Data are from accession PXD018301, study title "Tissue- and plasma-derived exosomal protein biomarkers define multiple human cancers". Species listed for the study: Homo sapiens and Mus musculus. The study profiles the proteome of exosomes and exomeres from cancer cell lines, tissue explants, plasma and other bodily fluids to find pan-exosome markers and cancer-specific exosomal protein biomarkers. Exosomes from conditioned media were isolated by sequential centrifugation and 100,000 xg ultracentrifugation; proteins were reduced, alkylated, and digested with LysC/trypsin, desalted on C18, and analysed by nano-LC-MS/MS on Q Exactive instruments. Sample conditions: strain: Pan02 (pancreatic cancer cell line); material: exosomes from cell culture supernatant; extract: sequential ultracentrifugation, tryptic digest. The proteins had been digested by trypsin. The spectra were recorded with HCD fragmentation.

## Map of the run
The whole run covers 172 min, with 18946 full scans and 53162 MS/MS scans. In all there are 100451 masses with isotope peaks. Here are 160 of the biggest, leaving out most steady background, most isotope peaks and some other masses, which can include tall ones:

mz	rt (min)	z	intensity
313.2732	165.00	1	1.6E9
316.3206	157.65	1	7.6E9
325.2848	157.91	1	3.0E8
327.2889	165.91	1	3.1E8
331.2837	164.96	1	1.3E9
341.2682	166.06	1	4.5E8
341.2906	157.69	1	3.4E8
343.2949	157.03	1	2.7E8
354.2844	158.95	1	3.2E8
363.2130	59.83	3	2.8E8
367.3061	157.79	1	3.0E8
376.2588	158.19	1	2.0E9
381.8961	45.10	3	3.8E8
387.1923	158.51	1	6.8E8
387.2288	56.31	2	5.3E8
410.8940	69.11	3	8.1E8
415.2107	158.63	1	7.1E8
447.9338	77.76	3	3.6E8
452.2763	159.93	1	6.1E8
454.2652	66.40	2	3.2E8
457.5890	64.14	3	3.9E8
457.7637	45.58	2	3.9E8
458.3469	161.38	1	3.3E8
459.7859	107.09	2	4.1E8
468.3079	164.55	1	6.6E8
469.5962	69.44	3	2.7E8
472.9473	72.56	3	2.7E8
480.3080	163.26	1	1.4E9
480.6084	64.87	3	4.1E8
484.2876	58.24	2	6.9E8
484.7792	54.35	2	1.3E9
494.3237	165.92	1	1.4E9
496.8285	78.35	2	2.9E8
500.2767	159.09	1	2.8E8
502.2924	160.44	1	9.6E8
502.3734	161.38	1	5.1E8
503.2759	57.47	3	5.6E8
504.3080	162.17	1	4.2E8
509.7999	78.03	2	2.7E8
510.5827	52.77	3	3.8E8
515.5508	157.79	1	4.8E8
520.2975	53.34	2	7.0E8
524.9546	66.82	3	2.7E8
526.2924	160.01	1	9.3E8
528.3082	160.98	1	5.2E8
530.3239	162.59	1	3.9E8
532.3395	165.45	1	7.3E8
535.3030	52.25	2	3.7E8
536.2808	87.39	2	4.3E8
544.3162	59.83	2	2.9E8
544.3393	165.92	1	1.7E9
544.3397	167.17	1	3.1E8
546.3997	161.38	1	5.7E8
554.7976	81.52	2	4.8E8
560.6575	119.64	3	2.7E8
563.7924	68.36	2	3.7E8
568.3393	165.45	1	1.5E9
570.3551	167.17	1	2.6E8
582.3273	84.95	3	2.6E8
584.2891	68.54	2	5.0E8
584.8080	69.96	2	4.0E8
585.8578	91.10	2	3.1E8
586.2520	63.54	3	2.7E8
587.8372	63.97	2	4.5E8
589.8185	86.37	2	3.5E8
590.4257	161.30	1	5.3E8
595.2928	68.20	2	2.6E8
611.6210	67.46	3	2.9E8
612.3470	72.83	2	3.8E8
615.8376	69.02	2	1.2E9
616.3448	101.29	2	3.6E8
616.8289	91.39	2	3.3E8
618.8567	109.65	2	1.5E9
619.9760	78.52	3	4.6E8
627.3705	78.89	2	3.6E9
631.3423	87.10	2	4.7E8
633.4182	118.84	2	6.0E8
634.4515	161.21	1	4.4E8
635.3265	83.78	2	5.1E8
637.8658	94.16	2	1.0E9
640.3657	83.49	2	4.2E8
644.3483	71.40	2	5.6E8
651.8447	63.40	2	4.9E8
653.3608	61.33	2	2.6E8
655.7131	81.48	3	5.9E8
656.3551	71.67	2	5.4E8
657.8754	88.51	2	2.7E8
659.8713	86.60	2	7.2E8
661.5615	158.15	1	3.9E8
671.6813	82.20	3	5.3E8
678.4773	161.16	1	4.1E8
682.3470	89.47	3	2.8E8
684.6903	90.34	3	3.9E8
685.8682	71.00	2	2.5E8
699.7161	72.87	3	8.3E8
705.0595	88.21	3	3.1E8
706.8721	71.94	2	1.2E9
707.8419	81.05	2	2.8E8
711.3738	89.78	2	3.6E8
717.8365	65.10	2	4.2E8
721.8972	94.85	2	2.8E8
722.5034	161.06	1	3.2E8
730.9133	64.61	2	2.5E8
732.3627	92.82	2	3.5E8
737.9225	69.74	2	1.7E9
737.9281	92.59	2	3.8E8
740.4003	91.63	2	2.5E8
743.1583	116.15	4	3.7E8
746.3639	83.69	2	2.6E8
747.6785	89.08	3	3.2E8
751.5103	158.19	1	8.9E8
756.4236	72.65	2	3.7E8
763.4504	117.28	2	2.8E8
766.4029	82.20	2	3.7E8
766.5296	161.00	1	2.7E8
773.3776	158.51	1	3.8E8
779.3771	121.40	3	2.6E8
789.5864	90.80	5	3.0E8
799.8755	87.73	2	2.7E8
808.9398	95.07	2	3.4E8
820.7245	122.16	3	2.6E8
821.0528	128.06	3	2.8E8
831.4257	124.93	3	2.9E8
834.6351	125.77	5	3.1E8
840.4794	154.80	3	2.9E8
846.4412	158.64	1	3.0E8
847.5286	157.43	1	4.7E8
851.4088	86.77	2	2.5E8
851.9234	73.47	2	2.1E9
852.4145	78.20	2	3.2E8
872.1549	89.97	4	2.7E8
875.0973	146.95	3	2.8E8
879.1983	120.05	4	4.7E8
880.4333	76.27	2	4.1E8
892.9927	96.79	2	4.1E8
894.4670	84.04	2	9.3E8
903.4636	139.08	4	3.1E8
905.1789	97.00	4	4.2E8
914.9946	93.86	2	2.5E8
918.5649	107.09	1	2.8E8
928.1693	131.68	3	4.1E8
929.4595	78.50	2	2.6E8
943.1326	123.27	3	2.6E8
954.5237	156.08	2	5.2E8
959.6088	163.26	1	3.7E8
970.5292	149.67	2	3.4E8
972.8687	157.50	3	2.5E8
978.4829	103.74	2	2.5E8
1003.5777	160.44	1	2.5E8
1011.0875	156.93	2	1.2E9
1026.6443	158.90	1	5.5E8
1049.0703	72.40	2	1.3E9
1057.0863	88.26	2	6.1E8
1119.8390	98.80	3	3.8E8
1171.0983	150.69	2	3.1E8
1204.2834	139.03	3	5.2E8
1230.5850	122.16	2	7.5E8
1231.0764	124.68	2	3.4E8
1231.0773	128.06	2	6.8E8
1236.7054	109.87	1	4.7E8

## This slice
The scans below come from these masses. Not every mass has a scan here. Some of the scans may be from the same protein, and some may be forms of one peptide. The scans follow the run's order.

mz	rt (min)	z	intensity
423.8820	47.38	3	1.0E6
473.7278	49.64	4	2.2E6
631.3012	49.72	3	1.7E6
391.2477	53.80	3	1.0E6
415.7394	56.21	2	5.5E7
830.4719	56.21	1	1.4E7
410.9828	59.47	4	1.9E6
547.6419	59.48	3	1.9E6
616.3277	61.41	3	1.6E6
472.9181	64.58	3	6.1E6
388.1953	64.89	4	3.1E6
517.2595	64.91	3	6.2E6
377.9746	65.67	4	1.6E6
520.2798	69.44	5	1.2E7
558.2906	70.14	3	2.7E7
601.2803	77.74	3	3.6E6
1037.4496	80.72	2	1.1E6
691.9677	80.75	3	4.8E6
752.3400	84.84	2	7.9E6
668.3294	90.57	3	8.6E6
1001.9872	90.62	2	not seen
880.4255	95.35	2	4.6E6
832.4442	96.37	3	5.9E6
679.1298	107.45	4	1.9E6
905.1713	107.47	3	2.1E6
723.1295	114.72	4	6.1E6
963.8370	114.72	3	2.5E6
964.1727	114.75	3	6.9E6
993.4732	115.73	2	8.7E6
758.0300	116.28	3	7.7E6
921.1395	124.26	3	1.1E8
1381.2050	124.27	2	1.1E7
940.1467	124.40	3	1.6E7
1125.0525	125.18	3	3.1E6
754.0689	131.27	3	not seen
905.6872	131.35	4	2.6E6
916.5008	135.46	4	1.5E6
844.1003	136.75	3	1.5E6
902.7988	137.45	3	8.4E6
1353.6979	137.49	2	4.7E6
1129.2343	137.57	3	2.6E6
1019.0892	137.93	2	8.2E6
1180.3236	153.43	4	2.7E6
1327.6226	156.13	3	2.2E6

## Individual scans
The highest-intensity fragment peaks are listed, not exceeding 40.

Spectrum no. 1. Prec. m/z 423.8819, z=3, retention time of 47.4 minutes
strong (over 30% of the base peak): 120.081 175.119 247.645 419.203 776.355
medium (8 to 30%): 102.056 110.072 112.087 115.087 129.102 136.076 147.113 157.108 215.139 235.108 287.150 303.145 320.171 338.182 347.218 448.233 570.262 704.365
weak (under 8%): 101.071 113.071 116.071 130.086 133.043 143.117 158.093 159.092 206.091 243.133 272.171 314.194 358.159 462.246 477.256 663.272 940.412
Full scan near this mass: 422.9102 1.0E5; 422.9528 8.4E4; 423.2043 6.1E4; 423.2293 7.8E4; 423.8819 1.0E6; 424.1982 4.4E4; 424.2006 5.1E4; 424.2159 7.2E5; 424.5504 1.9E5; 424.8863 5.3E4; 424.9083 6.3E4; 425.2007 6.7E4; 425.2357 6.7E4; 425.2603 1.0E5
First choice: LEDFRDYRR
Est. probability: 45%
Not ruled out: something unlisted, probability 55%
Peak assignments: y1 175.119 | y3(2+) 247.645 | b2 243.133 | b3 358.159 | b6 776.355 | y1-H2O 157.108 | y1-NH3 158.093 | y2-NH3 314.194 | y3-NH3 477.256 | y6-NH3(2+) 448.233 | y8-NH3(2+) 570.262 | a2 215.139 | internal YR 320.171 | internal DFR 419.203 | imm E 102.056 | imm R-NH3 112.087 | imm F 120.081 | imm Y 136.076

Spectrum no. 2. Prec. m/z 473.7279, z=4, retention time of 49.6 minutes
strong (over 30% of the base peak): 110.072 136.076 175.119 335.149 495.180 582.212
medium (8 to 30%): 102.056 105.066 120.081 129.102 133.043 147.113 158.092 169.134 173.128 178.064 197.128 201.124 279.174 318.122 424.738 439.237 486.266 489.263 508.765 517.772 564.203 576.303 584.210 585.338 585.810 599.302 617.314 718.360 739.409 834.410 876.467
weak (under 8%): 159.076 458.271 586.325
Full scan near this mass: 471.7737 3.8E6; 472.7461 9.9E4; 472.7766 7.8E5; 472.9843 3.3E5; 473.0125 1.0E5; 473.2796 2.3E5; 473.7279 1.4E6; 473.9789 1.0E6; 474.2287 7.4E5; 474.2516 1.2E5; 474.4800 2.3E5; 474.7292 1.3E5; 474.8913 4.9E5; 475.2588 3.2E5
First choice: VSRELPGHTGYLSC[Carbamidomethyl]C[Carbamidomethyl]R
Est. probability: 99%
Peak assignments: y1 175.119 | y2 335.149 | y3 495.180 | y4 582.212 | b5 585.338 | b7 739.409 | b8 876.467 | b9(2+) 489.263 | b10(2+) 517.772 | b11(2+) 599.302 | y1-NH3 158.092 | y2-NH3 318.122 | y4-H2O 564.203 | b10-H2O(2+) 508.765 | internal TG 159.076 | internal LS-CO 173.128 | internal LS 201.124 | internal SREL 486.266 | imm E 102.056 | imm H 110.072 | imm C(cam) 133.043 | imm Y 136.076

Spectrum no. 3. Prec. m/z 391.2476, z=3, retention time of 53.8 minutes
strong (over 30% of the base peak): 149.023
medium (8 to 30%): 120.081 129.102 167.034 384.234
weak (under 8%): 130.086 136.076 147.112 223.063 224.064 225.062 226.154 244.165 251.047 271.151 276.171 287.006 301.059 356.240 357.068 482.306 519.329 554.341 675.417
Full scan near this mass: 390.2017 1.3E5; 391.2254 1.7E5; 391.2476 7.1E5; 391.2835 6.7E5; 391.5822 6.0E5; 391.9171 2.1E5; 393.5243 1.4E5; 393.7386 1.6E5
First choice: RNIIGVFKPK
Est. probability: 99%
Peak assignments: y1 147.112 | y2 244.165 | y4 519.329 | y6 675.417 | b2 271.151 | b3 384.234 | b5 554.341 | y1-H2O 129.102 | y1-NH3 130.086 | y2-H2O 226.154 | a3 356.240 | imm F 120.081

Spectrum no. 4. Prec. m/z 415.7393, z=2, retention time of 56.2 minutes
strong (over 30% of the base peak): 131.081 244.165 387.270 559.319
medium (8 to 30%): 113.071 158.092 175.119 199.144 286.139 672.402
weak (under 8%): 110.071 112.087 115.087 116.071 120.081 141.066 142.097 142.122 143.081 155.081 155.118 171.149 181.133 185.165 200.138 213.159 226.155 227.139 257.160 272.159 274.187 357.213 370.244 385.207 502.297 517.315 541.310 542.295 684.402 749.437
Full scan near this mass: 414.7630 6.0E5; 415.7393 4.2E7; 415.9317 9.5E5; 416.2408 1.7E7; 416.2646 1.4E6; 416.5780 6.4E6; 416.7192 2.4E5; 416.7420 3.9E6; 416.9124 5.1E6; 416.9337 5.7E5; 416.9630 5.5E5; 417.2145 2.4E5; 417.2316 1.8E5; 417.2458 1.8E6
First choice: ASLGDLVR
Est. probability: 99%
Peak assignments: y1 175.119 | y2 274.187 | y3 387.270 | y4 502.297 | y5 559.319 | y6 672.402 | b3 272.159 | y1-NH3 158.092 | y2-NH3 257.160 | y3-NH3 370.244 | y5-H2O 541.310 | y5-NH3 542.295 | b2-H2O 141.066 | a2 131.081 | a3 244.165 | internal LV-CO 185.165 | internal LV 213.159 | internal LGD 286.139 | internal GDLV 385.207 | imm R-NH3 112.087

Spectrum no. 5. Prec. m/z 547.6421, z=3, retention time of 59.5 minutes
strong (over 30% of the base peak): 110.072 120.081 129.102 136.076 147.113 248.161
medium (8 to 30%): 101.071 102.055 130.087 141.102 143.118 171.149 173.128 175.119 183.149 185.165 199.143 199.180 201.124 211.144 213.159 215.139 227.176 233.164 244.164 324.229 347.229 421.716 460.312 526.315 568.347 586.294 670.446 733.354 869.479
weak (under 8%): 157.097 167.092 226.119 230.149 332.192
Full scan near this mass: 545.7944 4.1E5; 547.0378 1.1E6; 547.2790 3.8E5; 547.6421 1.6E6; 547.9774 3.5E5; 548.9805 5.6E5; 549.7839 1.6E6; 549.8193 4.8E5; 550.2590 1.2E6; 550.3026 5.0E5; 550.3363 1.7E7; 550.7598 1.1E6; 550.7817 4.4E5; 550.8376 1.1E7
First choice: ISGGRDFHTPIIVTK
Est. probability: 99%
Peak assignments: y1 147.113 | y2 248.161 | y3 347.229 | y4 460.312 | y6 670.446 | b2 201.124 | b6 586.294 | y1-H2O 129.102 | y1-NH3 130.087 | a2 173.128 | a3 230.149 | internal PI-CO 183.149 | internal IV-CO 185.165 | internal II-CO 199.180 | internal PI 211.144 | internal IV 213.159 | internal II 227.176 | internal PII 324.229 | imm H 110.072 | imm F 120.081

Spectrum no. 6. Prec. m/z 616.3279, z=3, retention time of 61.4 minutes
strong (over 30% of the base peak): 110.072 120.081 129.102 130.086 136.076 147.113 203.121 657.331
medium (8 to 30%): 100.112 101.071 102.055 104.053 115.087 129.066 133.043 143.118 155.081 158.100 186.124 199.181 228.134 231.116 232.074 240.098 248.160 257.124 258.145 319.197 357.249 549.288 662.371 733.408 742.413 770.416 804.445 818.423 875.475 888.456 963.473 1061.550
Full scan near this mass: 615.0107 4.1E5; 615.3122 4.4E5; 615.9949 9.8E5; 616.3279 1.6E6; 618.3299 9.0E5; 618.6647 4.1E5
First choice: MVQQLGKGEAAALTETAK as its M+1 isotope
Est. probability: 95%
Peak assignments: y1 147.113 | y3 319.197 | y5 549.288 | y6 662.371 | y7 733.408 | y8 804.445 | y9 875.475 | y11 1061.550 | b2 231.116 | y1-H2O 129.102 | y1-NH3 130.086 | a2 203.121 | internal GK 186.124 | internal VQ 228.134 | internal QQ 257.124 | imm Q 101.071 | imm E 102.055 | imm M 104.053

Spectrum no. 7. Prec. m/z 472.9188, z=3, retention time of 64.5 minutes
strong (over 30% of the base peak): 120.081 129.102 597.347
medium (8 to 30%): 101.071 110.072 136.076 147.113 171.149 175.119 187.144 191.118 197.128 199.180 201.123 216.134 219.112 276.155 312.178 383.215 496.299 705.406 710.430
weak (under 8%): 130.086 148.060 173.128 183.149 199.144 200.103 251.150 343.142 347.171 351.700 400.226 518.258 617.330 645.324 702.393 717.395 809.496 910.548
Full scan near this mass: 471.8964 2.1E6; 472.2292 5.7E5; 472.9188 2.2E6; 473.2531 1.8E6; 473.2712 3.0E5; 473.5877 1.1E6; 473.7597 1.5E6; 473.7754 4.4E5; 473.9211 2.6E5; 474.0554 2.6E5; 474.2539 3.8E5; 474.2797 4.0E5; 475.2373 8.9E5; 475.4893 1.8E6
First choice: FAQC[Carbamidomethyl]TVLTIAHR
Est. probability: 99%
Peak assignments: y1 175.119 | y2 312.178 | y3 383.215 | y4 496.299 | y5 597.347 | y6 710.430 | y7 809.496 | y8 910.548 | b2 219.112 | b3 347.171 | a2 191.118 | internal TV-CO 173.128 | internal AQ 200.103 | internal TV 201.123 | imm Q 101.071 | imm H 110.072 | imm F 120.081

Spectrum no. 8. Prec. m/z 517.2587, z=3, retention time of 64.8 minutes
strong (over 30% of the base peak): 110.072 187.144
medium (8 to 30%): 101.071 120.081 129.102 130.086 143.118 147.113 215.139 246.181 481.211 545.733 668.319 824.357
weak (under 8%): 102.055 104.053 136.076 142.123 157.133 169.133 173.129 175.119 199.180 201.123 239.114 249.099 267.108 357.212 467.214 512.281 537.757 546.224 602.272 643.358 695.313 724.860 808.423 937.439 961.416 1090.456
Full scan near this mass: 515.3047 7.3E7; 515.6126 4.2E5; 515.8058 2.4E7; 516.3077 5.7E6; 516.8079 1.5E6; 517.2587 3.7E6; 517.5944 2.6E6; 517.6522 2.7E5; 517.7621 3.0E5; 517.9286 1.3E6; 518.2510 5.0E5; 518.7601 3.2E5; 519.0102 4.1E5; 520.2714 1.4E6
First choice: TLEDRFFEHEVK
Est. probability: 90%
Peak assignments: y1 147.113 | y2 246.181 | y4 512.281 | y10(2+) 668.319 | y11(2+) 724.860 | b2 215.139 | y1-H2O 129.102 | y1-NH3 130.086 | y3-H2O 357.212 | a2 187.144 | internal EH-CO 239.114 | internal EH-H2O 249.099 | internal EH 267.108 | imm E 102.055 | imm H 110.072 | imm F 120.081

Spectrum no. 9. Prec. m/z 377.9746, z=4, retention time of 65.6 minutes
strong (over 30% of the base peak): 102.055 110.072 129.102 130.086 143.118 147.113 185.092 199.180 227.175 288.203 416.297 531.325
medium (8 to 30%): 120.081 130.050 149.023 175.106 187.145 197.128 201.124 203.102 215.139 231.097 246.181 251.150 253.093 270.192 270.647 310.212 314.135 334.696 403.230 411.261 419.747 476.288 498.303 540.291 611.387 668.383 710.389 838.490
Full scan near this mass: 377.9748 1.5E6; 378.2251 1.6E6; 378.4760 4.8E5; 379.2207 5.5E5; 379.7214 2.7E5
First choice: ILTTEIGLHDLRK
Est. probability: 99%
Peak assignments: y1 147.113 | y3 416.297 | y4 531.325 | y5 668.383 | y5(2+) 334.696 | y7 838.490 | y7(2+) 419.747 | y8(2+) 476.288 | b2 227.175 | y1-H2O 129.102 | y1-NH3 130.086 | b3-H2O 310.212 | b4-H2O 411.261 | a2 199.180 | internal TT-CO 175.106 | internal TT-H2O 185.092 | internal LT-CO 187.145 | internal LT-H2O 197.128 | internal TT 203.102 | internal LT 215.139 | internal TE 231.097 | internal LH 251.150 | internal HD 253.093 | internal LR 270.192 | imm E 102.055 | imm H 110.072

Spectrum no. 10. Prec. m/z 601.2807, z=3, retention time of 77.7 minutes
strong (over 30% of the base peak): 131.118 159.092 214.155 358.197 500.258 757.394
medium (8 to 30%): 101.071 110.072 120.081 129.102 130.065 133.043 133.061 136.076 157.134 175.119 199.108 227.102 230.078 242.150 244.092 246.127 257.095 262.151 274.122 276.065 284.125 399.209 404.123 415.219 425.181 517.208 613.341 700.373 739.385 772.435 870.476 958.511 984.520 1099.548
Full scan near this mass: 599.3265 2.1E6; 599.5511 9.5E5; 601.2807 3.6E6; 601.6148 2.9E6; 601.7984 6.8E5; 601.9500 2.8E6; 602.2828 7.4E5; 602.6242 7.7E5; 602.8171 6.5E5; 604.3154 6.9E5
First choice: IC[Carbamidomethyl]DQWDNLGSLTHSR
Est. probability: 99%
Peak assignments: y1 175.119 | y2 262.151 | y3 399.209 | y4 500.258 | y5 613.341 | y6 700.373 | y7 757.394 | y8 870.476 | y9 984.520 | y10 1099.548 | b2 274.122 | b4 517.208 | y7-H2O 739.385 | a2 246.127 | internal DN 230.078 | internal DQ 244.092 | internal C[Carbamidomethyl]D 276.065 | internal C[Carbamidomethyl]DQ 404.123 | imm Q 101.071 | imm H 110.072 | imm C(cam) 133.043 | imm W 159.092

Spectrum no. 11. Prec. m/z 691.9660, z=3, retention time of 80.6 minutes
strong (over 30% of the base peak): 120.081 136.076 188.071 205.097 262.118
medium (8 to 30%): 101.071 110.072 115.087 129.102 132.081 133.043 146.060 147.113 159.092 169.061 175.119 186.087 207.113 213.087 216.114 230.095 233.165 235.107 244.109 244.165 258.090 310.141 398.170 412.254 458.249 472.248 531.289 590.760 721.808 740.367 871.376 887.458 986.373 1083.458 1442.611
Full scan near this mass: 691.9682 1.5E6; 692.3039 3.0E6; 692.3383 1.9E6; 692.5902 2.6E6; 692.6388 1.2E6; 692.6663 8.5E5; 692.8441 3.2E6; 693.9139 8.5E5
First choice: GQFESHLRDC[Carbamidomethyl]PDPC[Carbamidomethyl]IGW
Est. probability: 90%
Peak assignments: y1 205.097 | y2 262.118 | y14(2+) 871.376 | b2 186.087 | b12 1442.611 | b12(2+) 721.808 | y2-H2O 244.109 | b2-NH3 169.061 | internal PDP 310.141 | imm Q 101.071 | imm H 110.072 | imm F 120.081 | imm C(cam) 133.043 | imm W 159.092

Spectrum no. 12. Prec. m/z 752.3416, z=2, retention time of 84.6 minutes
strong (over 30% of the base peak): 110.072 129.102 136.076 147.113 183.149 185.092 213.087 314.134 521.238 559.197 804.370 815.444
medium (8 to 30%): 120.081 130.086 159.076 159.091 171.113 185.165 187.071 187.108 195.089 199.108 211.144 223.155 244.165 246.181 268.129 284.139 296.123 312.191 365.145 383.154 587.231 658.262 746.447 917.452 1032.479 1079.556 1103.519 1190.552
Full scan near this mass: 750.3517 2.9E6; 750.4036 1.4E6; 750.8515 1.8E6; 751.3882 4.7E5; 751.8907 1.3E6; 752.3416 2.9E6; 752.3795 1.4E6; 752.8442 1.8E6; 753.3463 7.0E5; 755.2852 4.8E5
First choice: DPTSADLPWC[Carbamidomethyl]DVK
Est. probability: 99%
Peak assignments: y1 147.113 | y2 246.181 | y4 521.238 | y6 804.370 | y7 917.452 | y8 1032.479 | y9 1103.519 | y10 1190.552 | b2 213.087 | b3 314.134 | b6 587.231 | y1-H2O 129.102 | y1-NH3 130.086 | b3-H2O 296.123 | b4-H2O 383.154 | a2 185.092 | internal SA 159.076 | internal PT-CO 171.113 | internal LP-CO 183.149 | internal AD 187.071 | internal PT 199.108 | internal LP 211.144 | internal PW 284.139 | internal PWC[Carbamidomethyl]D 559.197 | internal PWC[Carbamidomethyl]DV 658.262 | imm W 159.091

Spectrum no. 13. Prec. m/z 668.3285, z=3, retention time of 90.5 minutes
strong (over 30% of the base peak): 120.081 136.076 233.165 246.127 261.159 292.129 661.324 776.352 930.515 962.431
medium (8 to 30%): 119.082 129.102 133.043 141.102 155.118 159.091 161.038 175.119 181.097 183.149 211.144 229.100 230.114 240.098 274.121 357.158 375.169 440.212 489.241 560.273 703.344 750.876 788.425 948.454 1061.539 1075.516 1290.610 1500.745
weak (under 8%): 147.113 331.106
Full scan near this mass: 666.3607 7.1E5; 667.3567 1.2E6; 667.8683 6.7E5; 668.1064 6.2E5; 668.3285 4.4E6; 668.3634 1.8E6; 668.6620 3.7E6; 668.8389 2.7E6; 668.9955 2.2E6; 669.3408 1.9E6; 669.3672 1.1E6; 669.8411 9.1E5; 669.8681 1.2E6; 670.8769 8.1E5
First choice: C[Carbamidomethyl]LTQPLNDLC[Carbamidomethyl]QELRDK
Est. probability: 99%
Peak assignments: y1 147.113 | y6 788.425 | y7 948.454 | y8 1061.539 | y10 1290.610 | y12 1500.745 | y12(2+) 750.876 | b2 274.121 | b3 375.169 | y1-H2O 129.102 | b3-H2O 357.158 | a1 133.043 | a2 246.127 | internal PLND 440.212

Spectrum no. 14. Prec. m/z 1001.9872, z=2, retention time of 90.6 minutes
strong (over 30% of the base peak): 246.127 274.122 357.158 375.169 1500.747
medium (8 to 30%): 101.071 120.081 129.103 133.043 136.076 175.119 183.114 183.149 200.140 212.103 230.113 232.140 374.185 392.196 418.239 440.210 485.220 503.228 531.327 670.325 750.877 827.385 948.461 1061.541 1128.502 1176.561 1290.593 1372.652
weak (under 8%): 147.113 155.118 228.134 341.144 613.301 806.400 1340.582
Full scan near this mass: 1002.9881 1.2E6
Same neutral mass as scan 13, at another charge and at about the same time. Recurring here: scan 13's b2, b3, y1, y7, y8, y12 and y12(2+).
First choice: C[Carbamidomethyl]LTQPLNDLC[Carbamidomethyl]QELRDK
Est. probability: 99%
Peak assignments: y1 147.113 | y3 418.239 | y4 531.327 | y7 948.461 | y8 1061.541 | y9 1176.561 | y12 1500.747 | y12(2+) 750.877 | b2 274.122 | b3 375.169 | b4 503.228 | y1-H2O 129.103 | y13-NH3(2+) 806.400 | b3-H2O 357.158 | b4-H2O 485.220 | a1 133.043 | a2 246.127 | internal LN-CO 200.140 | internal TQ-H2O 212.103 | internal LN 228.134 | internal TQ 230.113 | internal PLND 440.210 | imm Q 101.071

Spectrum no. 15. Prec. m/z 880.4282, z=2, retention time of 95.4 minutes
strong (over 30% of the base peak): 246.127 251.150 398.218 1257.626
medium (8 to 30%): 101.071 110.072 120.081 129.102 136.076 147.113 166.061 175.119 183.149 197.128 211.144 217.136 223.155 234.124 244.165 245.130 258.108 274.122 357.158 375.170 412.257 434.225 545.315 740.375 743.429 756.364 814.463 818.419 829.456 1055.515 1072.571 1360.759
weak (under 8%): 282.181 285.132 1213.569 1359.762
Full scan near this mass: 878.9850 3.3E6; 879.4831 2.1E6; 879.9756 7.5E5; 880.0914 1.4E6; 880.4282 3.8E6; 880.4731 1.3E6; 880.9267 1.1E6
Compared with scan 14, this peptide measures about 243.12 Da lighter. Shared peaks include that scan's b2 and b3. Moved by the same mass: that scan's y3 to 175.119 (y1 here), y8 to 818.419 (y6 here), y12 to 1257.626 (y10 here).
First choice: C[Carbamidomethyl]LTQPLNDLC[Carbamidomethyl]QELR
Est. probability: 99%
Peak assignments: y1 175.119 | y6 818.419 | y10 1257.626 | b2 274.122 | b3 375.170 | b9 1055.515 | b3-H2O 357.158 | a2 246.127 | imm Q 101.071
Further peaks fit a co-eluting peptide: IHFPLATYAPVISAEK (2+), giving y1 147.113 | b2 251.150 | b3 398.218 | y4 434.225 | y7 743.429 | y8 814.463

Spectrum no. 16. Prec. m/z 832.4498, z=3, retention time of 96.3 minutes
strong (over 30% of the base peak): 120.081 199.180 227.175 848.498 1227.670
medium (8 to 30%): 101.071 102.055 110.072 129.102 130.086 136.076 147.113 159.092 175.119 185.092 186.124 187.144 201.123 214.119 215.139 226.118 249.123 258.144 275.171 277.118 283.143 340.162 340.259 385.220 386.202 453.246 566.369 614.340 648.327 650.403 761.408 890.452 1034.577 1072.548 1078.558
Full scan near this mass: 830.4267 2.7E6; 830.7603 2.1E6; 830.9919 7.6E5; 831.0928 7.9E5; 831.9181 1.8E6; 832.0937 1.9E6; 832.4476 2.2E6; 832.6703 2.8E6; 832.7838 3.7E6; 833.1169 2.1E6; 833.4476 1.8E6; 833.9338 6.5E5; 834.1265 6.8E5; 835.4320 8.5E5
First choice: ILIIDEATANVDPRTDELIQQK
Est. probability: 90%
Peak assignments: y1 147.113 | y2 275.171 | y10 1227.670 | y10(2+) 614.340 | b2 227.175 | b3 340.259 | y1-H2O 129.102 | y1-NH3 130.086 | y2-NH3 258.144 | y3-H2O 385.220 | y3-NH3 386.202 | a2 199.180 | imm Q 101.071 | imm E 102.055

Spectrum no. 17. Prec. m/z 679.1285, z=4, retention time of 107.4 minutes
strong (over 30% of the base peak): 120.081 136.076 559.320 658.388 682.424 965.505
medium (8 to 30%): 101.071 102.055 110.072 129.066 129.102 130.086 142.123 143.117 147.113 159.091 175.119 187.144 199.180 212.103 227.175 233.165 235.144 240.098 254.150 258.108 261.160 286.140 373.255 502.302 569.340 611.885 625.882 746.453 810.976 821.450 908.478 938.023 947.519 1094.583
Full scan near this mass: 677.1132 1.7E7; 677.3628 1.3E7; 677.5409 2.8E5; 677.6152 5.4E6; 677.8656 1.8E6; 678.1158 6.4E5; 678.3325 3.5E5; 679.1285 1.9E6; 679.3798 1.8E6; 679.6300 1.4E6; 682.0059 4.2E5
First choice: VRLLREELQLLQEQGSYVGEVVR
Est. probability: 99%
Peak assignments: y1 175.119 | y3 373.255 | y4 502.302 | y5 559.320 | y6 658.388 | y7 821.450 | y8 908.478 | y9 965.505 | b9(2+) 569.340 | b10(2+) 625.882 | b11(2+) 682.424 | b12(2+) 746.453 | b13(2+) 810.976 | b2-NH3(2+) 120.081 | b4-NH3(2+) 233.165 | b16-H2O(2+) 938.023 | internal LL-CO 199.180 | internal LL 227.175 | internal QE-H2O 240.098 | internal QE 258.108 | internal VGE 286.140 | imm Q 101.071 | imm E 102.055 | imm Y 136.076

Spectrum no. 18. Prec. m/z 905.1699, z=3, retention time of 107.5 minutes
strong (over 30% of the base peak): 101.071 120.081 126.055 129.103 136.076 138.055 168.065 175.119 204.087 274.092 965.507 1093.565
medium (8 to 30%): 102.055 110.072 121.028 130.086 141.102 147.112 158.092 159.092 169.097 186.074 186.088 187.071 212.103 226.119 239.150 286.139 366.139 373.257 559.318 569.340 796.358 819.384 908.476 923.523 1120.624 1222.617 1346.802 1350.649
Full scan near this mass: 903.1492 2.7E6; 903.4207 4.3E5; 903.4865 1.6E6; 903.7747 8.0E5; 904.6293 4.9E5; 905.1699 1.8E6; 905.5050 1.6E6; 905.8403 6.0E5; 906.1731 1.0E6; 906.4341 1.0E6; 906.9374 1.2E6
The same neutral mass as scan 17, at another charge and at about the same time. Shared peaks include that scan's b9(2+), y1, y3, y5, y8 and y9.
First choice: VRLLREELQLLQEQGSYVGEVVR
Est. probability: 90%
Peak assignments: y1 175.119 | y3 373.257 | y5 559.318 | y8 908.476 | y9 965.507 | y10 1093.565 | y11 1222.617 | y12 1350.649 | b9(2+) 569.340 | y1-NH3 158.092 | b2-NH3 239.150 | b2-NH3(2+) 120.081 | b11-NH3 1346.802 | internal VGE 286.139 | imm Q 101.071 | imm E 102.055 | imm Y 136.076

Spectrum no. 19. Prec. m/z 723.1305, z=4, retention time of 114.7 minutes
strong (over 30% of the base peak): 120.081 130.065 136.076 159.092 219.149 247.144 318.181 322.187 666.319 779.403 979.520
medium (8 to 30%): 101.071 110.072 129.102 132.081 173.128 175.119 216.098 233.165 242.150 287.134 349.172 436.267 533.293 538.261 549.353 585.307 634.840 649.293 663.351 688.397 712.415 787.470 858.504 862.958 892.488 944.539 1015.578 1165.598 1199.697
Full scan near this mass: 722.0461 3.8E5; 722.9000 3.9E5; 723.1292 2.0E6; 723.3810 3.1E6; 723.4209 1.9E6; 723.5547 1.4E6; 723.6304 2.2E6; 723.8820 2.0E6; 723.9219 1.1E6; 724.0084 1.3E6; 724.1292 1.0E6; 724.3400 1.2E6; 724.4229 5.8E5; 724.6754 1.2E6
First choice: KGLHLYGTQGNVGLTNAWSIIQTDFR
Est. probability: 99%
Peak assignments: y1 175.119 | y2 322.187 | y4 538.261 | y5 666.319 | y6 779.403 | y7 892.488 | y8 979.520 | y9 1165.598 | b4 436.267 | b5 549.353 | b6 712.415 | b11(2+) 585.307 | b12(2+) 634.840 | b13(2+) 663.351 | b17(2+) 862.958 | y5-NH3 649.293 | internal TN 216.098 | internal IQ 242.150 | internal GTQ 287.134 | imm Q 101.071 | imm H 110.072 | imm F 120.081 | imm Y 136.076 | imm W 159.092

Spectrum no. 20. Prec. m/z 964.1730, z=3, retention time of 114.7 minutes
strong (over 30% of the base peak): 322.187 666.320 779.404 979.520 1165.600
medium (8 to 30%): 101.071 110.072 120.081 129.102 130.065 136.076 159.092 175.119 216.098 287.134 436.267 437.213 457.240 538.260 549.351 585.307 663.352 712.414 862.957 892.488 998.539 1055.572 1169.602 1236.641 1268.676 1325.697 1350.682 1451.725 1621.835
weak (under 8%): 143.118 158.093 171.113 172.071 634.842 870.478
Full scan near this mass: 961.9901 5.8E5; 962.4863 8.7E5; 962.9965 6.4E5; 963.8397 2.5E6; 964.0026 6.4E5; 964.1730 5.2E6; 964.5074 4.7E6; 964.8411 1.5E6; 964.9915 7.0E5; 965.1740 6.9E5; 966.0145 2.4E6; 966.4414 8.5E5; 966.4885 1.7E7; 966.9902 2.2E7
First choice: KGLHLYGTQGNVGLTNAWSIIQTDFR as its M+1 isotope
Est. probability: 99%
Peak assignments: y1 175.119 | y2 322.187 | y3 437.213 | y4 538.260 | y5 666.320 | y6 779.404 | y7 892.488 | y8 979.520 | y9 1165.600 | y10 1236.641 | y11 1350.682 | y12 1451.725 | y14 1621.835 | b4 436.267 | b5 549.351 | b6 712.414 | b8 870.478 | b9 998.539 | b10 1055.572 | b11 1169.602 | b11(2+) 585.307 | b12 1268.676 | b12(2+) 634.842 | b13 1325.697 | b13(2+) 663.352 | b17(2+) 862.957 | y1-NH3 158.093 | internal GL-CO 143.118 | internal GL 171.113 | internal GN 172.071 | internal TN 216.098 | internal GTQ 287.134 | imm Q 101.071 | imm H 110.072 | imm F 120.081 | imm Y 136.076 | imm W 159.092

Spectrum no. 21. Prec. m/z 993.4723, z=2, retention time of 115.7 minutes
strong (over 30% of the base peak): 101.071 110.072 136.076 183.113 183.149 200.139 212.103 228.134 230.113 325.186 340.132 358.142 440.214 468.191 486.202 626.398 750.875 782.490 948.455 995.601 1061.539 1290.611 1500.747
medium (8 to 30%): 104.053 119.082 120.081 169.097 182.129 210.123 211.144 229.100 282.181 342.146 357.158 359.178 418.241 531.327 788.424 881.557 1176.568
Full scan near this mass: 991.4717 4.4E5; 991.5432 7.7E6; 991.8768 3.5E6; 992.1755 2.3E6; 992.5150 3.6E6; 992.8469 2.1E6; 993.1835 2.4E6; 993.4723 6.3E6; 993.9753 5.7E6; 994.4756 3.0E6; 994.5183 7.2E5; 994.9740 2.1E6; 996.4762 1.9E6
Against scan 14, this peptide measures about 17.03 Da lighter. Shared peaks include scan 14's y3, y4, y7, y8, y9, y12 and y12(2+). Moved by the same mass: scan 14's b3 to 358.142, b4 to 486.202.
First choice: C[Pyro-carbamidomethyl]LTQPLNDLC[Carbamidomethyl]QELRDK
Est. probability: 70%
Not ruled out: something unlisted, probability 30%
Peak assignments: y3 418.241 | y4 531.327 | y6 788.424 | y7 948.455 | y8 1061.539 | y9 1176.568 | y10 1290.611 | y12 1500.747 | y12(2+) 750.875 | b3 358.142 | b4 486.202 | b3-H2O 340.132 | b4-H2O 468.191 | a2 229.100 | internal PLN 325.186 | internal PLND 440.214 | imm Q 101.071

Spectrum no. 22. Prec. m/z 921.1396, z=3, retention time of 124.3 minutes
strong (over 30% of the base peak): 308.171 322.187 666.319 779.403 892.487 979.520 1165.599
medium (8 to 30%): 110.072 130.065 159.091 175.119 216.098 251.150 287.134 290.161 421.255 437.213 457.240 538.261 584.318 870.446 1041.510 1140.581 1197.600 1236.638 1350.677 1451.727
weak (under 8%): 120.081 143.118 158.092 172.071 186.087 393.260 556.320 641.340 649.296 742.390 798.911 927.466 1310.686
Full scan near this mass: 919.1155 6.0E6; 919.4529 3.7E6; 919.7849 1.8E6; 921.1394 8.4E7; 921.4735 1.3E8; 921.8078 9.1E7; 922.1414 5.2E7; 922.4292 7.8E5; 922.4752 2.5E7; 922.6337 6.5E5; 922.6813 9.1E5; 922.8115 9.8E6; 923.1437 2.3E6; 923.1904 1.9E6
Compared with scan 19, the neutral mass is about 128.10 Da lighter. Recurring here: scan 19's y1, y2, y4, y5, y6, y7, y8 and y9. Moved by the same mass, divided by the ion's charge: scan 19's b4 to 308.171 (b3 here), b5 to 421.255 (b4 here), b6 to 584.318 (b5 here), b17(2+) to 798.911 (b16(2+) here).
First choice: GLHLYGTQGNVGLTNAWSIIQTDFR
Est. probability: 99%
Peak assignments: y1 175.119 | y2 322.187 | y3 437.213 | y4 538.261 | y5 666.319 | y6 779.403 | y7 892.487 | y8 979.520 | y9 1165.599 | y10 1236.638 | y11 1350.677 | y12 1451.727 | b3 308.171 | b4 421.255 | b5 584.318 | b6 641.340 | b7 742.390 | b8 870.446 | b9 927.466 | b10 1041.510 | b11 1140.581 | b12 1197.600 | b13 1310.686 | b16(2+) 798.911 | y1-NH3 158.092 | y5-NH3 649.296 | b3-H2O 290.161 | a2 143.118 | a4 393.260 | a5 556.320 | internal GN 172.071 | internal QG 186.087 | internal TN 216.098 | internal LH 251.150 | internal GTQ 287.134 | imm H 110.072 | imm F 120.081 | imm W 159.091

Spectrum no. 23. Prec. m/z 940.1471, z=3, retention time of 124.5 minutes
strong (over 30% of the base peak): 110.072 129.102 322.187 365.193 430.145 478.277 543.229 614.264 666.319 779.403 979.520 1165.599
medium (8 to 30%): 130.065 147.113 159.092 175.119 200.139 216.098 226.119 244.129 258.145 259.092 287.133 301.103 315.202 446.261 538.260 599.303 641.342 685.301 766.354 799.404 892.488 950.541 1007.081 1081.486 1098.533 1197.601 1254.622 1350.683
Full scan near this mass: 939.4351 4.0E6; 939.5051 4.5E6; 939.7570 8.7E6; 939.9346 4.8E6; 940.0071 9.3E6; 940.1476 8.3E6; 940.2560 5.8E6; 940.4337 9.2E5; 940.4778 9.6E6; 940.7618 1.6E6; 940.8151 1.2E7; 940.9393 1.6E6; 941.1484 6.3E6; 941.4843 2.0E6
Compared with scan 22, the neutral mass is about 57.02 Da heavier. The peaks in common include scan 22's y2, y4, y5, y6, y7, y8, y9 and y11. Moved by the same mass: that scan's b3 to 365.193, b4 to 478.277, b5 to 641.342, b7 to 799.404, b10 to 1098.533.
First choice: [Carbamidomethyl]-GLHLYGTQGNVGLTNAWSIIQTDFR
Est. probability: 50%
Not ruled out: GLH[Carbamidomethyl]LYGTQGNVGLTNAWSIIQTDFR, probability 20%; something unlisted, probability 30%
Peak assignments under the best match: y1 175.119 | y2 322.187 | y4 538.260 | y5 666.319 | y6 779.403 | y7 892.488 | y8 979.520 | y9 1165.599 | y11 1350.683 | b3 365.193 | b4 478.277 | b5 641.342 | b7 799.404 | b10 1098.533 | b11 1197.601 | b11(2+) 599.303 | b12 1254.622 | a2 200.139 | internal TN 216.098 | internal GTQ 287.133 | imm H 110.072 | imm W 159.092

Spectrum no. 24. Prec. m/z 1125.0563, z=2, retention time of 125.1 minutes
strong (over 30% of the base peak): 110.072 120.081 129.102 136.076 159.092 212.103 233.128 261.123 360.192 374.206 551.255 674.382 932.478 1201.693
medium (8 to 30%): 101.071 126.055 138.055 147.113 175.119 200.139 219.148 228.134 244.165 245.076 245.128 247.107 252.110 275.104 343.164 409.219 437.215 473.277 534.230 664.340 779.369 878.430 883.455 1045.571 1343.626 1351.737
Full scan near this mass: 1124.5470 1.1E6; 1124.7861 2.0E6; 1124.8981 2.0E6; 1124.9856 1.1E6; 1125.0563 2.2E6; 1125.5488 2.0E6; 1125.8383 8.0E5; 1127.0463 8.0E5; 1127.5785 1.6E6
First choice: EYDEPYVLLQNPESLFYK as its M+2 isotope
Est. probability: 35%
Not ruled out: something unlisted, probability 65%
Peak assignments: y1 147.113 | y7 883.455 | y11 1351.737 | y1-H2O 129.102 | b2-H2O 275.104 | imm Q 101.071 | imm F 120.081 | imm Y 136.076

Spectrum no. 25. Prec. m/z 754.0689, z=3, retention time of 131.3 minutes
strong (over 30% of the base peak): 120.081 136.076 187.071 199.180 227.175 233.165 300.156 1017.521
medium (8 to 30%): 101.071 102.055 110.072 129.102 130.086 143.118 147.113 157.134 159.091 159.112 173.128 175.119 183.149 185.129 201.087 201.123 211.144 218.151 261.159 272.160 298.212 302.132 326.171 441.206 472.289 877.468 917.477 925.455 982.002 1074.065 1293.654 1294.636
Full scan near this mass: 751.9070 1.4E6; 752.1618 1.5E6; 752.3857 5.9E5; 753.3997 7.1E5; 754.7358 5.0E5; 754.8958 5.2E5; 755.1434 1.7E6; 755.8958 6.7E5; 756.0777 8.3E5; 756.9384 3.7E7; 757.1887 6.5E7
First choice: ILAEFEMTLERDVLQPLSR
Est. probability: 90%
Peak assignments: y1 175.119 | y4 472.289 | y15(2+) 917.477 | y16(2+) 982.002 | y17(2+) 1017.521 | y18(2+) 1074.065 | b2 227.175 | b3 298.212 | a2 199.180 | internal LA-CO 157.134 | internal LS-CO 173.128 | internal PL-CO 183.149 | internal LA 185.129 | internal AE 201.087 | internal LS 201.123 | internal PL 211.144 | imm Q 101.071 | imm E 102.055 | imm F 120.081

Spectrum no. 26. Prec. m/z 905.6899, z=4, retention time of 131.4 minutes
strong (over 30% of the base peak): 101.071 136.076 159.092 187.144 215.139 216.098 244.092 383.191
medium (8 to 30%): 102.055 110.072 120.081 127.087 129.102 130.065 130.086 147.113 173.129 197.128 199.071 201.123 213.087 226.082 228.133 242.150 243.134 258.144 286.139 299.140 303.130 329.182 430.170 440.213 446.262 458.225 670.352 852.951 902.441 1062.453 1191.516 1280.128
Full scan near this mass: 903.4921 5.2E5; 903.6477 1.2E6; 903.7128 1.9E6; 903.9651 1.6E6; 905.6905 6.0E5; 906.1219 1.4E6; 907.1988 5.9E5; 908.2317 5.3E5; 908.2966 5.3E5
First choice: TLNEWSSQISPDLVREFPDVLEC[Carbamidomethyl]TMSHAVEK as its M+2 isotope
Est. probability: 90%
Peak assignments: y1 147.113 | y4 446.262 | y6 670.352 | y8 902.441 | y10 1191.516 | y22(2+) 1280.128 | b2 215.139 | b3 329.182 | b4 458.225 | y1-H2O 129.102 | y1-NH3 130.086 | y2-H2O 258.144 | b2-H2O 197.128 | b4-H2O 440.213 | a2 187.144 | internal IS-CO 173.129 | internal IS 201.123 | internal PD 213.087 | internal SQ 216.098 | internal NE-H2O 226.082 | internal LN 228.133 | internal QI 242.150 | internal LE 243.134 | internal NE 244.092 | internal SSQ 303.130 | internal NEW 430.170 | imm Q 101.071 | imm E 102.055 | imm H 110.072 | imm F 120.081 | imm W 159.092

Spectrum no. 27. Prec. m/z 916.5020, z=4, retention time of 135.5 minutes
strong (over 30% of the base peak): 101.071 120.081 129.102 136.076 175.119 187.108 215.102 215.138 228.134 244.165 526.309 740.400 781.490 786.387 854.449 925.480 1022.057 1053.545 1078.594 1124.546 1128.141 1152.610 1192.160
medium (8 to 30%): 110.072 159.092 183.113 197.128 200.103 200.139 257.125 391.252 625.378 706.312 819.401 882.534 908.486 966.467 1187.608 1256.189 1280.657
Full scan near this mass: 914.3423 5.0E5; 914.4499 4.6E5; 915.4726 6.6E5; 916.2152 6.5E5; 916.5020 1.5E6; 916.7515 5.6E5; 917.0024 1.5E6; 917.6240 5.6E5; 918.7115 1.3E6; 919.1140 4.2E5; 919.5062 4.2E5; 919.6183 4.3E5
First choice: RVAAQVDGGAQVQQVLNIEC[Carbamidomethyl]LRDFLTPPLLSVR
Est. probability: 90%
Peak assignments: y1 175.119 | y7 781.490 | y7(2+) 391.252 | y8 882.534 | y15(2+) 908.486 | y17(2+) 1022.057 | y18(2+) 1078.594 | y19(2+) 1128.141 | y20(2+) 1192.160 | y21(2+) 1256.189 | b5 526.309 | b6 625.378 | b7 740.400 | b9 854.449 | b10 925.480 | b11 1053.545 | b12 1152.610 | b13 1280.657 | b2-NH3(2+) 120.081 | internal SV 187.108 | internal LT-H2O 197.128 | internal AQ 200.103 | internal QV-CO 200.139 | internal VD 215.102 | internal LT 215.138 | internal QV 228.134 | internal QQ 257.125 | imm Q 101.071

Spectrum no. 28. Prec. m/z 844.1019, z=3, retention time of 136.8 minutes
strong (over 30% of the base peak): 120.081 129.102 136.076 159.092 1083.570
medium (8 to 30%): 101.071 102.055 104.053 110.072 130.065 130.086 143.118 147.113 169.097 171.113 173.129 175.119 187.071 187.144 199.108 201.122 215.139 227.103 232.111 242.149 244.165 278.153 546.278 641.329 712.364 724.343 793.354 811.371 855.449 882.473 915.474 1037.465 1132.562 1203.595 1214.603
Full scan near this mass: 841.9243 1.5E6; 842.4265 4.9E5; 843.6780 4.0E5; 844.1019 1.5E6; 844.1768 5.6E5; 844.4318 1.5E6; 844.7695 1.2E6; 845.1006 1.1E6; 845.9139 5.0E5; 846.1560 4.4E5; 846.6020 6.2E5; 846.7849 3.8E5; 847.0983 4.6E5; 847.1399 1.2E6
First choice: GIAAVKEDAVEMLASYGLAYSLMK
Est. probability: 99%
Peak assignments: y1 147.113 | y2 278.153 | y5 641.329 | y6 712.364 | y8 882.473 | y10 1132.562 | y11 1203.595 | b2 171.113 | b3 242.149 | b9 855.449 | b11 1083.570 | b12 1214.603 | y1-H2O 129.102 | y1-NH3 130.086 | a2 143.118 | imm E 102.055 | imm M 104.053 | imm Y 136.076

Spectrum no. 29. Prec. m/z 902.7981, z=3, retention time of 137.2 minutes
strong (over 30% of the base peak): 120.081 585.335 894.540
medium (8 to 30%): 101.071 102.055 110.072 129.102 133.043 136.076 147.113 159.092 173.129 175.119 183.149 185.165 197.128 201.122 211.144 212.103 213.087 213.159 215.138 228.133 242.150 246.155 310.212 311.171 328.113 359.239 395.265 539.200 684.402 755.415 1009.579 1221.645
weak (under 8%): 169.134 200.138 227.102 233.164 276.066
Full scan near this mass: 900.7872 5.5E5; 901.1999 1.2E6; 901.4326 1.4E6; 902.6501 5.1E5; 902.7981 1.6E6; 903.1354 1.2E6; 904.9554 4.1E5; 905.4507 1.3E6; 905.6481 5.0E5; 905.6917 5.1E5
First choice: VLLSIC[Carbamidomethyl]SLLC[Carbamidomethyl]DPNPDDPLVPEIAR
Est. probability: 90%
Peak assignments: y1 175.119 | y2 246.155 | y3 359.239 | y5 585.335 | y6 684.402 | y8 894.540 | y11 1221.645 | b2 213.159 | b4-H2O 395.265 | b7-H2O 755.415 | a2 185.165 | internal VP-CO 169.134 | internal LS-CO 173.129 | internal PL-CO 183.149 | internal VP 197.128 | internal LS 201.122 | internal PL 211.144 | internal PN 212.103 | internal DP 213.087 | internal PE 227.102 | internal C[Carbamidomethyl]D 276.066 | internal PLV 310.212 | internal PDD 328.113 | imm E 102.055 | imm C(cam) 133.043

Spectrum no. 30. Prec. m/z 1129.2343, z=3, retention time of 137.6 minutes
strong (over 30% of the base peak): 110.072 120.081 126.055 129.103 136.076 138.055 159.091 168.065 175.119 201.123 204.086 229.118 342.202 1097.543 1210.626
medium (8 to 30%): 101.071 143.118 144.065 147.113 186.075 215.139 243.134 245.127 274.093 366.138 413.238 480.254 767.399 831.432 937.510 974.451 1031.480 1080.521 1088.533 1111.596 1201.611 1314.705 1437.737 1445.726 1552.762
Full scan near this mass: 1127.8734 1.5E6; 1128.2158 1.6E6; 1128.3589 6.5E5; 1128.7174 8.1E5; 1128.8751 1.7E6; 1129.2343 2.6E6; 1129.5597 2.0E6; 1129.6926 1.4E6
First choice: LFDLRADQELLMYSHDNIIC[Carbamidomethyl]GITSVAFSR as its M+1 isotope
Est. probability: 98%
Peak assignments: y1 175.119 | y4 480.254 | y7 767.399 | y9 937.510 | y10 1097.543 | y11 1210.626 | y13 1437.737 | y14 1552.762 | b7 831.432 | b9 1088.533 | b10 1201.611 | b11 1314.705 | b12 1445.726 | b16(2+) 974.451 | b17(2+) 1031.480 | y2-NH3 245.127 | y10-NH3 1080.521 | internal DL-CO 201.123 | internal IT 215.139 | internal DL 229.118 | internal EL 243.134 | imm Q 101.071 | imm H 110.072 | imm F 120.081 | imm Y 136.076

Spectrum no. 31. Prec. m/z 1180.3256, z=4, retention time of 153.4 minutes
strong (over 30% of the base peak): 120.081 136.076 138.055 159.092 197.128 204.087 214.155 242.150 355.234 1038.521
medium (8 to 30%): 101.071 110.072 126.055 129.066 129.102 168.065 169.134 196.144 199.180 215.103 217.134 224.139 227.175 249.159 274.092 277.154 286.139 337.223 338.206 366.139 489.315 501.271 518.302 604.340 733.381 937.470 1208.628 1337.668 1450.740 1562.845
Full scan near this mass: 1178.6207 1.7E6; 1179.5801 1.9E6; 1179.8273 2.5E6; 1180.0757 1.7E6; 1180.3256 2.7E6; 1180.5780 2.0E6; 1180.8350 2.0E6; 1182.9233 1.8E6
First choice: QILYLGDLLETC[Carbamidomethyl]HFQAFWQALDENMDLLEGITGFEDSVRK as its M+3 isotope
Est. probability: 75%
Not ruled out: QILYLGDLLETC[Carbamidomethyl]HFQAFWQALDEN[Deamidated]MDLLEGITGFEDSVRK as its M+2 isotope, probability 10%; something unlisted, probability 15%
Peak assignments under the best match: y4 489.315 | y5 604.340 | y6 733.381 | y8 937.470 | y9 1038.521 | y11 1208.628 | y12 1337.668 | y13 1450.740 | b2 242.150 | b3 355.234 | b4 518.302 | y1-H2O 129.102 | b2-H2O 224.139 | b3-H2O 337.223 | b3-NH3 338.206 | b4-NH3 501.271 | a1 101.071 | a2 214.155 | internal IL-CO 199.180 | internal IL 227.175 | internal LY-CO 249.159 | internal LY 277.154 | internal LGD 286.139 | imm H 110.072 | imm F 120.081 | imm Y 136.076 | imm W 159.092

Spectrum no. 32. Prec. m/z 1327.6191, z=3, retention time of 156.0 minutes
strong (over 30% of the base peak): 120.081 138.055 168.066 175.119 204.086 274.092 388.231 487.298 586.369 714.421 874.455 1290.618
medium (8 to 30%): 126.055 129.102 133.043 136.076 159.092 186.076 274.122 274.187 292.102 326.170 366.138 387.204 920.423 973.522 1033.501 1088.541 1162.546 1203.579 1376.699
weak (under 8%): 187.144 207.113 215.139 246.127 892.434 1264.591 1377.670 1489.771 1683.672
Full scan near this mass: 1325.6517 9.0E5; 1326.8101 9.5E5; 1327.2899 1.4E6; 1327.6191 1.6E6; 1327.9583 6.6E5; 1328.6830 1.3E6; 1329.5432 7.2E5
First choice: SDLDRFWLETLLC[Carbamidomethyl]LIGESFDDYSDDVC[Carbamidomethyl]GAVVNVR as its M+2 isotope
Est. probability: 90%
Peak assignments: y1 175.119 | y2 274.187 | y3 388.231 | y4 487.298 | y5 586.369 | y7 714.421 | y8 874.455 | y9 973.522 | y10 1088.541 | y11 1203.579 | y12 1290.618 | b7 920.423 | b8 1033.501 | b9 1162.546 | b11 1376.699 | b12 1489.771 | a7 892.434 | internal TL-CO 187.144 | internal TL 215.139 | internal LC[Carbamidomethyl]-CO 246.127 | internal LC[Carbamidomethyl] 274.122 | internal LLC[Carbamidomethyl] 387.204 | imm F 120.081 | imm C(cam) 133.043 | imm Y 136.076 | imm W 159.092

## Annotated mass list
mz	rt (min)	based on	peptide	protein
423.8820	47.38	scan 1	LEDFRDYRR (only a guess)	Actn4 (or a close relative), if the peptide is right
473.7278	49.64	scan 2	VSRELPGHTGYLSC[Carbamidomethyl]C[Carbamidomethyl]R	Gnb2 (or a close relative)
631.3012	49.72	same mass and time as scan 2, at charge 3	VSRELPGHTGYLSC[Carbamidomethyl]C[Carbamidomethyl]R	Gnb2 (or a close relative)
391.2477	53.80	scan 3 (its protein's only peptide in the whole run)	RNIIGVFKPK	Pi4k2b (rests on one peptide)
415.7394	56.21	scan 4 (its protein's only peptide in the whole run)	ASLGDLVR	NOXA1 (rests on one peptide)
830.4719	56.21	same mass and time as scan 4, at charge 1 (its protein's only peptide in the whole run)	ASLGDLVR	NOXA1 (rests on one peptide)
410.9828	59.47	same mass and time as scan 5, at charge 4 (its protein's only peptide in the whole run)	ISGGRDFHTPIIVTK	Pdlim2 (rests on one peptide)
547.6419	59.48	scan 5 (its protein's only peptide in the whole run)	ISGGRDFHTPIIVTK	Pdlim2 (rests on one peptide)
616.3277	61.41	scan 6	MVQQLGKGEAAALTETAK as its M+1 isotope	Abcc4
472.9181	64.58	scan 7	FAQC[Carbamidomethyl]TVLTIAHR	Abcc4
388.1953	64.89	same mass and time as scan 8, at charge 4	TLEDRFFEHEVK	Atp6v0d1
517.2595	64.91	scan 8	TLEDRFFEHEVK	Atp6v0d1
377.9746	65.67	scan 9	ILTTEIGLHDLRK	Abcc4
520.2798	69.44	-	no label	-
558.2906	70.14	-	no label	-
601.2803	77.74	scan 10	IC[Carbamidomethyl]DQWDNLGSLTHSR	Actn4
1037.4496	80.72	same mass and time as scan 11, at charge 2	GQFESHLRDC[Carbamidomethyl]PDPC[Carbamidomethyl]IGW	Asah1
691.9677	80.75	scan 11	GQFESHLRDC[Carbamidomethyl]PDPC[Carbamidomethyl]IGW	Asah1
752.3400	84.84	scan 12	DPTSADLPWC[Carbamidomethyl]DVK	Raet1e
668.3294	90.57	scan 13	C[Carbamidomethyl]LTQPLNDLC[Carbamidomethyl]QELRDK	Raet1e
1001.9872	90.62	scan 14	C[Carbamidomethyl]LTQPLNDLC[Carbamidomethyl]QELRDK	Raet1e
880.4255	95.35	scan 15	C[Carbamidomethyl]LTQPLNDLC[Carbamidomethyl]QELR	Raet1e
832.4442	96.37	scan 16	ILIIDEATANVDPRTDELIQQK	Abcc4
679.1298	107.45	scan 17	VRLLREELQLLQEQGSYVGEVVR	Psmc5
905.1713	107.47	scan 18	VRLLREELQLLQEQGSYVGEVVR	Psmc5
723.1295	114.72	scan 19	KGLHLYGTQGNVGLTNAWSIIQTDFR	Tspan4
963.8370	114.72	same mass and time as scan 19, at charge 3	KGLHLYGTQGNVGLTNAWSIIQTDFR	Tspan4
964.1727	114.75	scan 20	KGLHLYGTQGNVGLTNAWSIIQTDFR as its M+1 isotope	Tspan4
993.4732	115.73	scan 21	C[Pyro-carbamidomethyl]LTQPLNDLC[Carbamidomethyl]QELRDK (uncertain)	Raet1e, if the peptide is right
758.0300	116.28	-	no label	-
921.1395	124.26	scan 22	GLHLYGTQGNVGLTNAWSIIQTDFR	Tspan4
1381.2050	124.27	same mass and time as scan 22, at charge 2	GLHLYGTQGNVGLTNAWSIIQTDFR	Tspan4
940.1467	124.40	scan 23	[Carbamidomethyl]-GLHLYGTQGNVGLTNAWSIIQTDFR (uncertain)	Tspan4, if the peptide is right
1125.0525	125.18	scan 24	EYDEPYVLLQNPESLFYK as its M+2 isotope (only a guess)	Abcc4, if the peptide is right
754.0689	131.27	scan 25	ILAEFEMTLERDVLQPLSR	Sh3bp1 (or a close relative)
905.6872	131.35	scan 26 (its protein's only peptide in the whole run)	TLNEWSSQISPDLVREFPDVLEC[Carbamidomethyl]TMSHAVEK as its M+2 isotope	Gclm (rests on one peptide)
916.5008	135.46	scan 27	RVAAQVDGGAQVQQVLNIEC[Carbamidomethyl]LRDFLTPPLLSVR	Ap2a1
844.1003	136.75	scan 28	GIAAVKEDAVEMLASYGLAYSLMK	Ankh
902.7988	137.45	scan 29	VLLSIC[Carbamidomethyl]SLLC[Carbamidomethyl]DPNPDDPLVPEIAR	Ube2d2 (or a close relative)
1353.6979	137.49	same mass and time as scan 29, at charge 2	VLLSIC[Carbamidomethyl]SLLC[Carbamidomethyl]DPNPDDPLVPEIAR	Ube2d2 (or a close relative)
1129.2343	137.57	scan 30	LFDLRADQELLMYSHDNIIC[Carbamidomethyl]GITSVAFSR as its M+1 isotope	Gnb2
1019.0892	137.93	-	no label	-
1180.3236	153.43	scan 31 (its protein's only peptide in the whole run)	QILYLGDLLETC[Carbamidomethyl]HFQAFWQALDENMDLLEGITGFEDSVRK as its M+3 isotope (uncertain)	Eif3k (rests on one peptide)
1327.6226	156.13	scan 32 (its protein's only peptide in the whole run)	SDLDRFWLETLLC[Carbamidomethyl]LIGESFDDYSDDVC[Carbamidomethyl]GAVVNVR as its M+2 isotope	Eif4e (rests on one peptide)

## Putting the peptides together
- Scans 2 and 30: 2 peptides of Guanine nucleotide-binding protein G(I)/G(S)/G(T) subunit beta-2 (Gnb2, P62880). These scans cover residues 135-150 and 252-280 of its 340 residues. 1 of the peptides could also come from a close relative.
- Scans 6, 7, 9 and 16: 4 peptides of ATP-binding cassette sub-family C member 4 (Abcc4, E9Q236). These scans cover residues 1103-1115, 1197-1218, 1223-1234 and 1272-1289 of its 1325 residues. Scan 24 may belong here too.
- Scans 12, 13, 14 and 15: 3 peptides of Retinoic acid early-inducible protein 1-epsilon (Raet1e, Q9CZQ6). These scans cover residues 43-55 and 88-103 of its 251 residues. Scan 21 may belong here too.
- Scans 19, 20 and 22: 2 peptides of Tetraspanin-4 (Tspan4, Q9DCK3). These scans cover residues 121-146 of its 238 residues. Scan 23 may belong here too.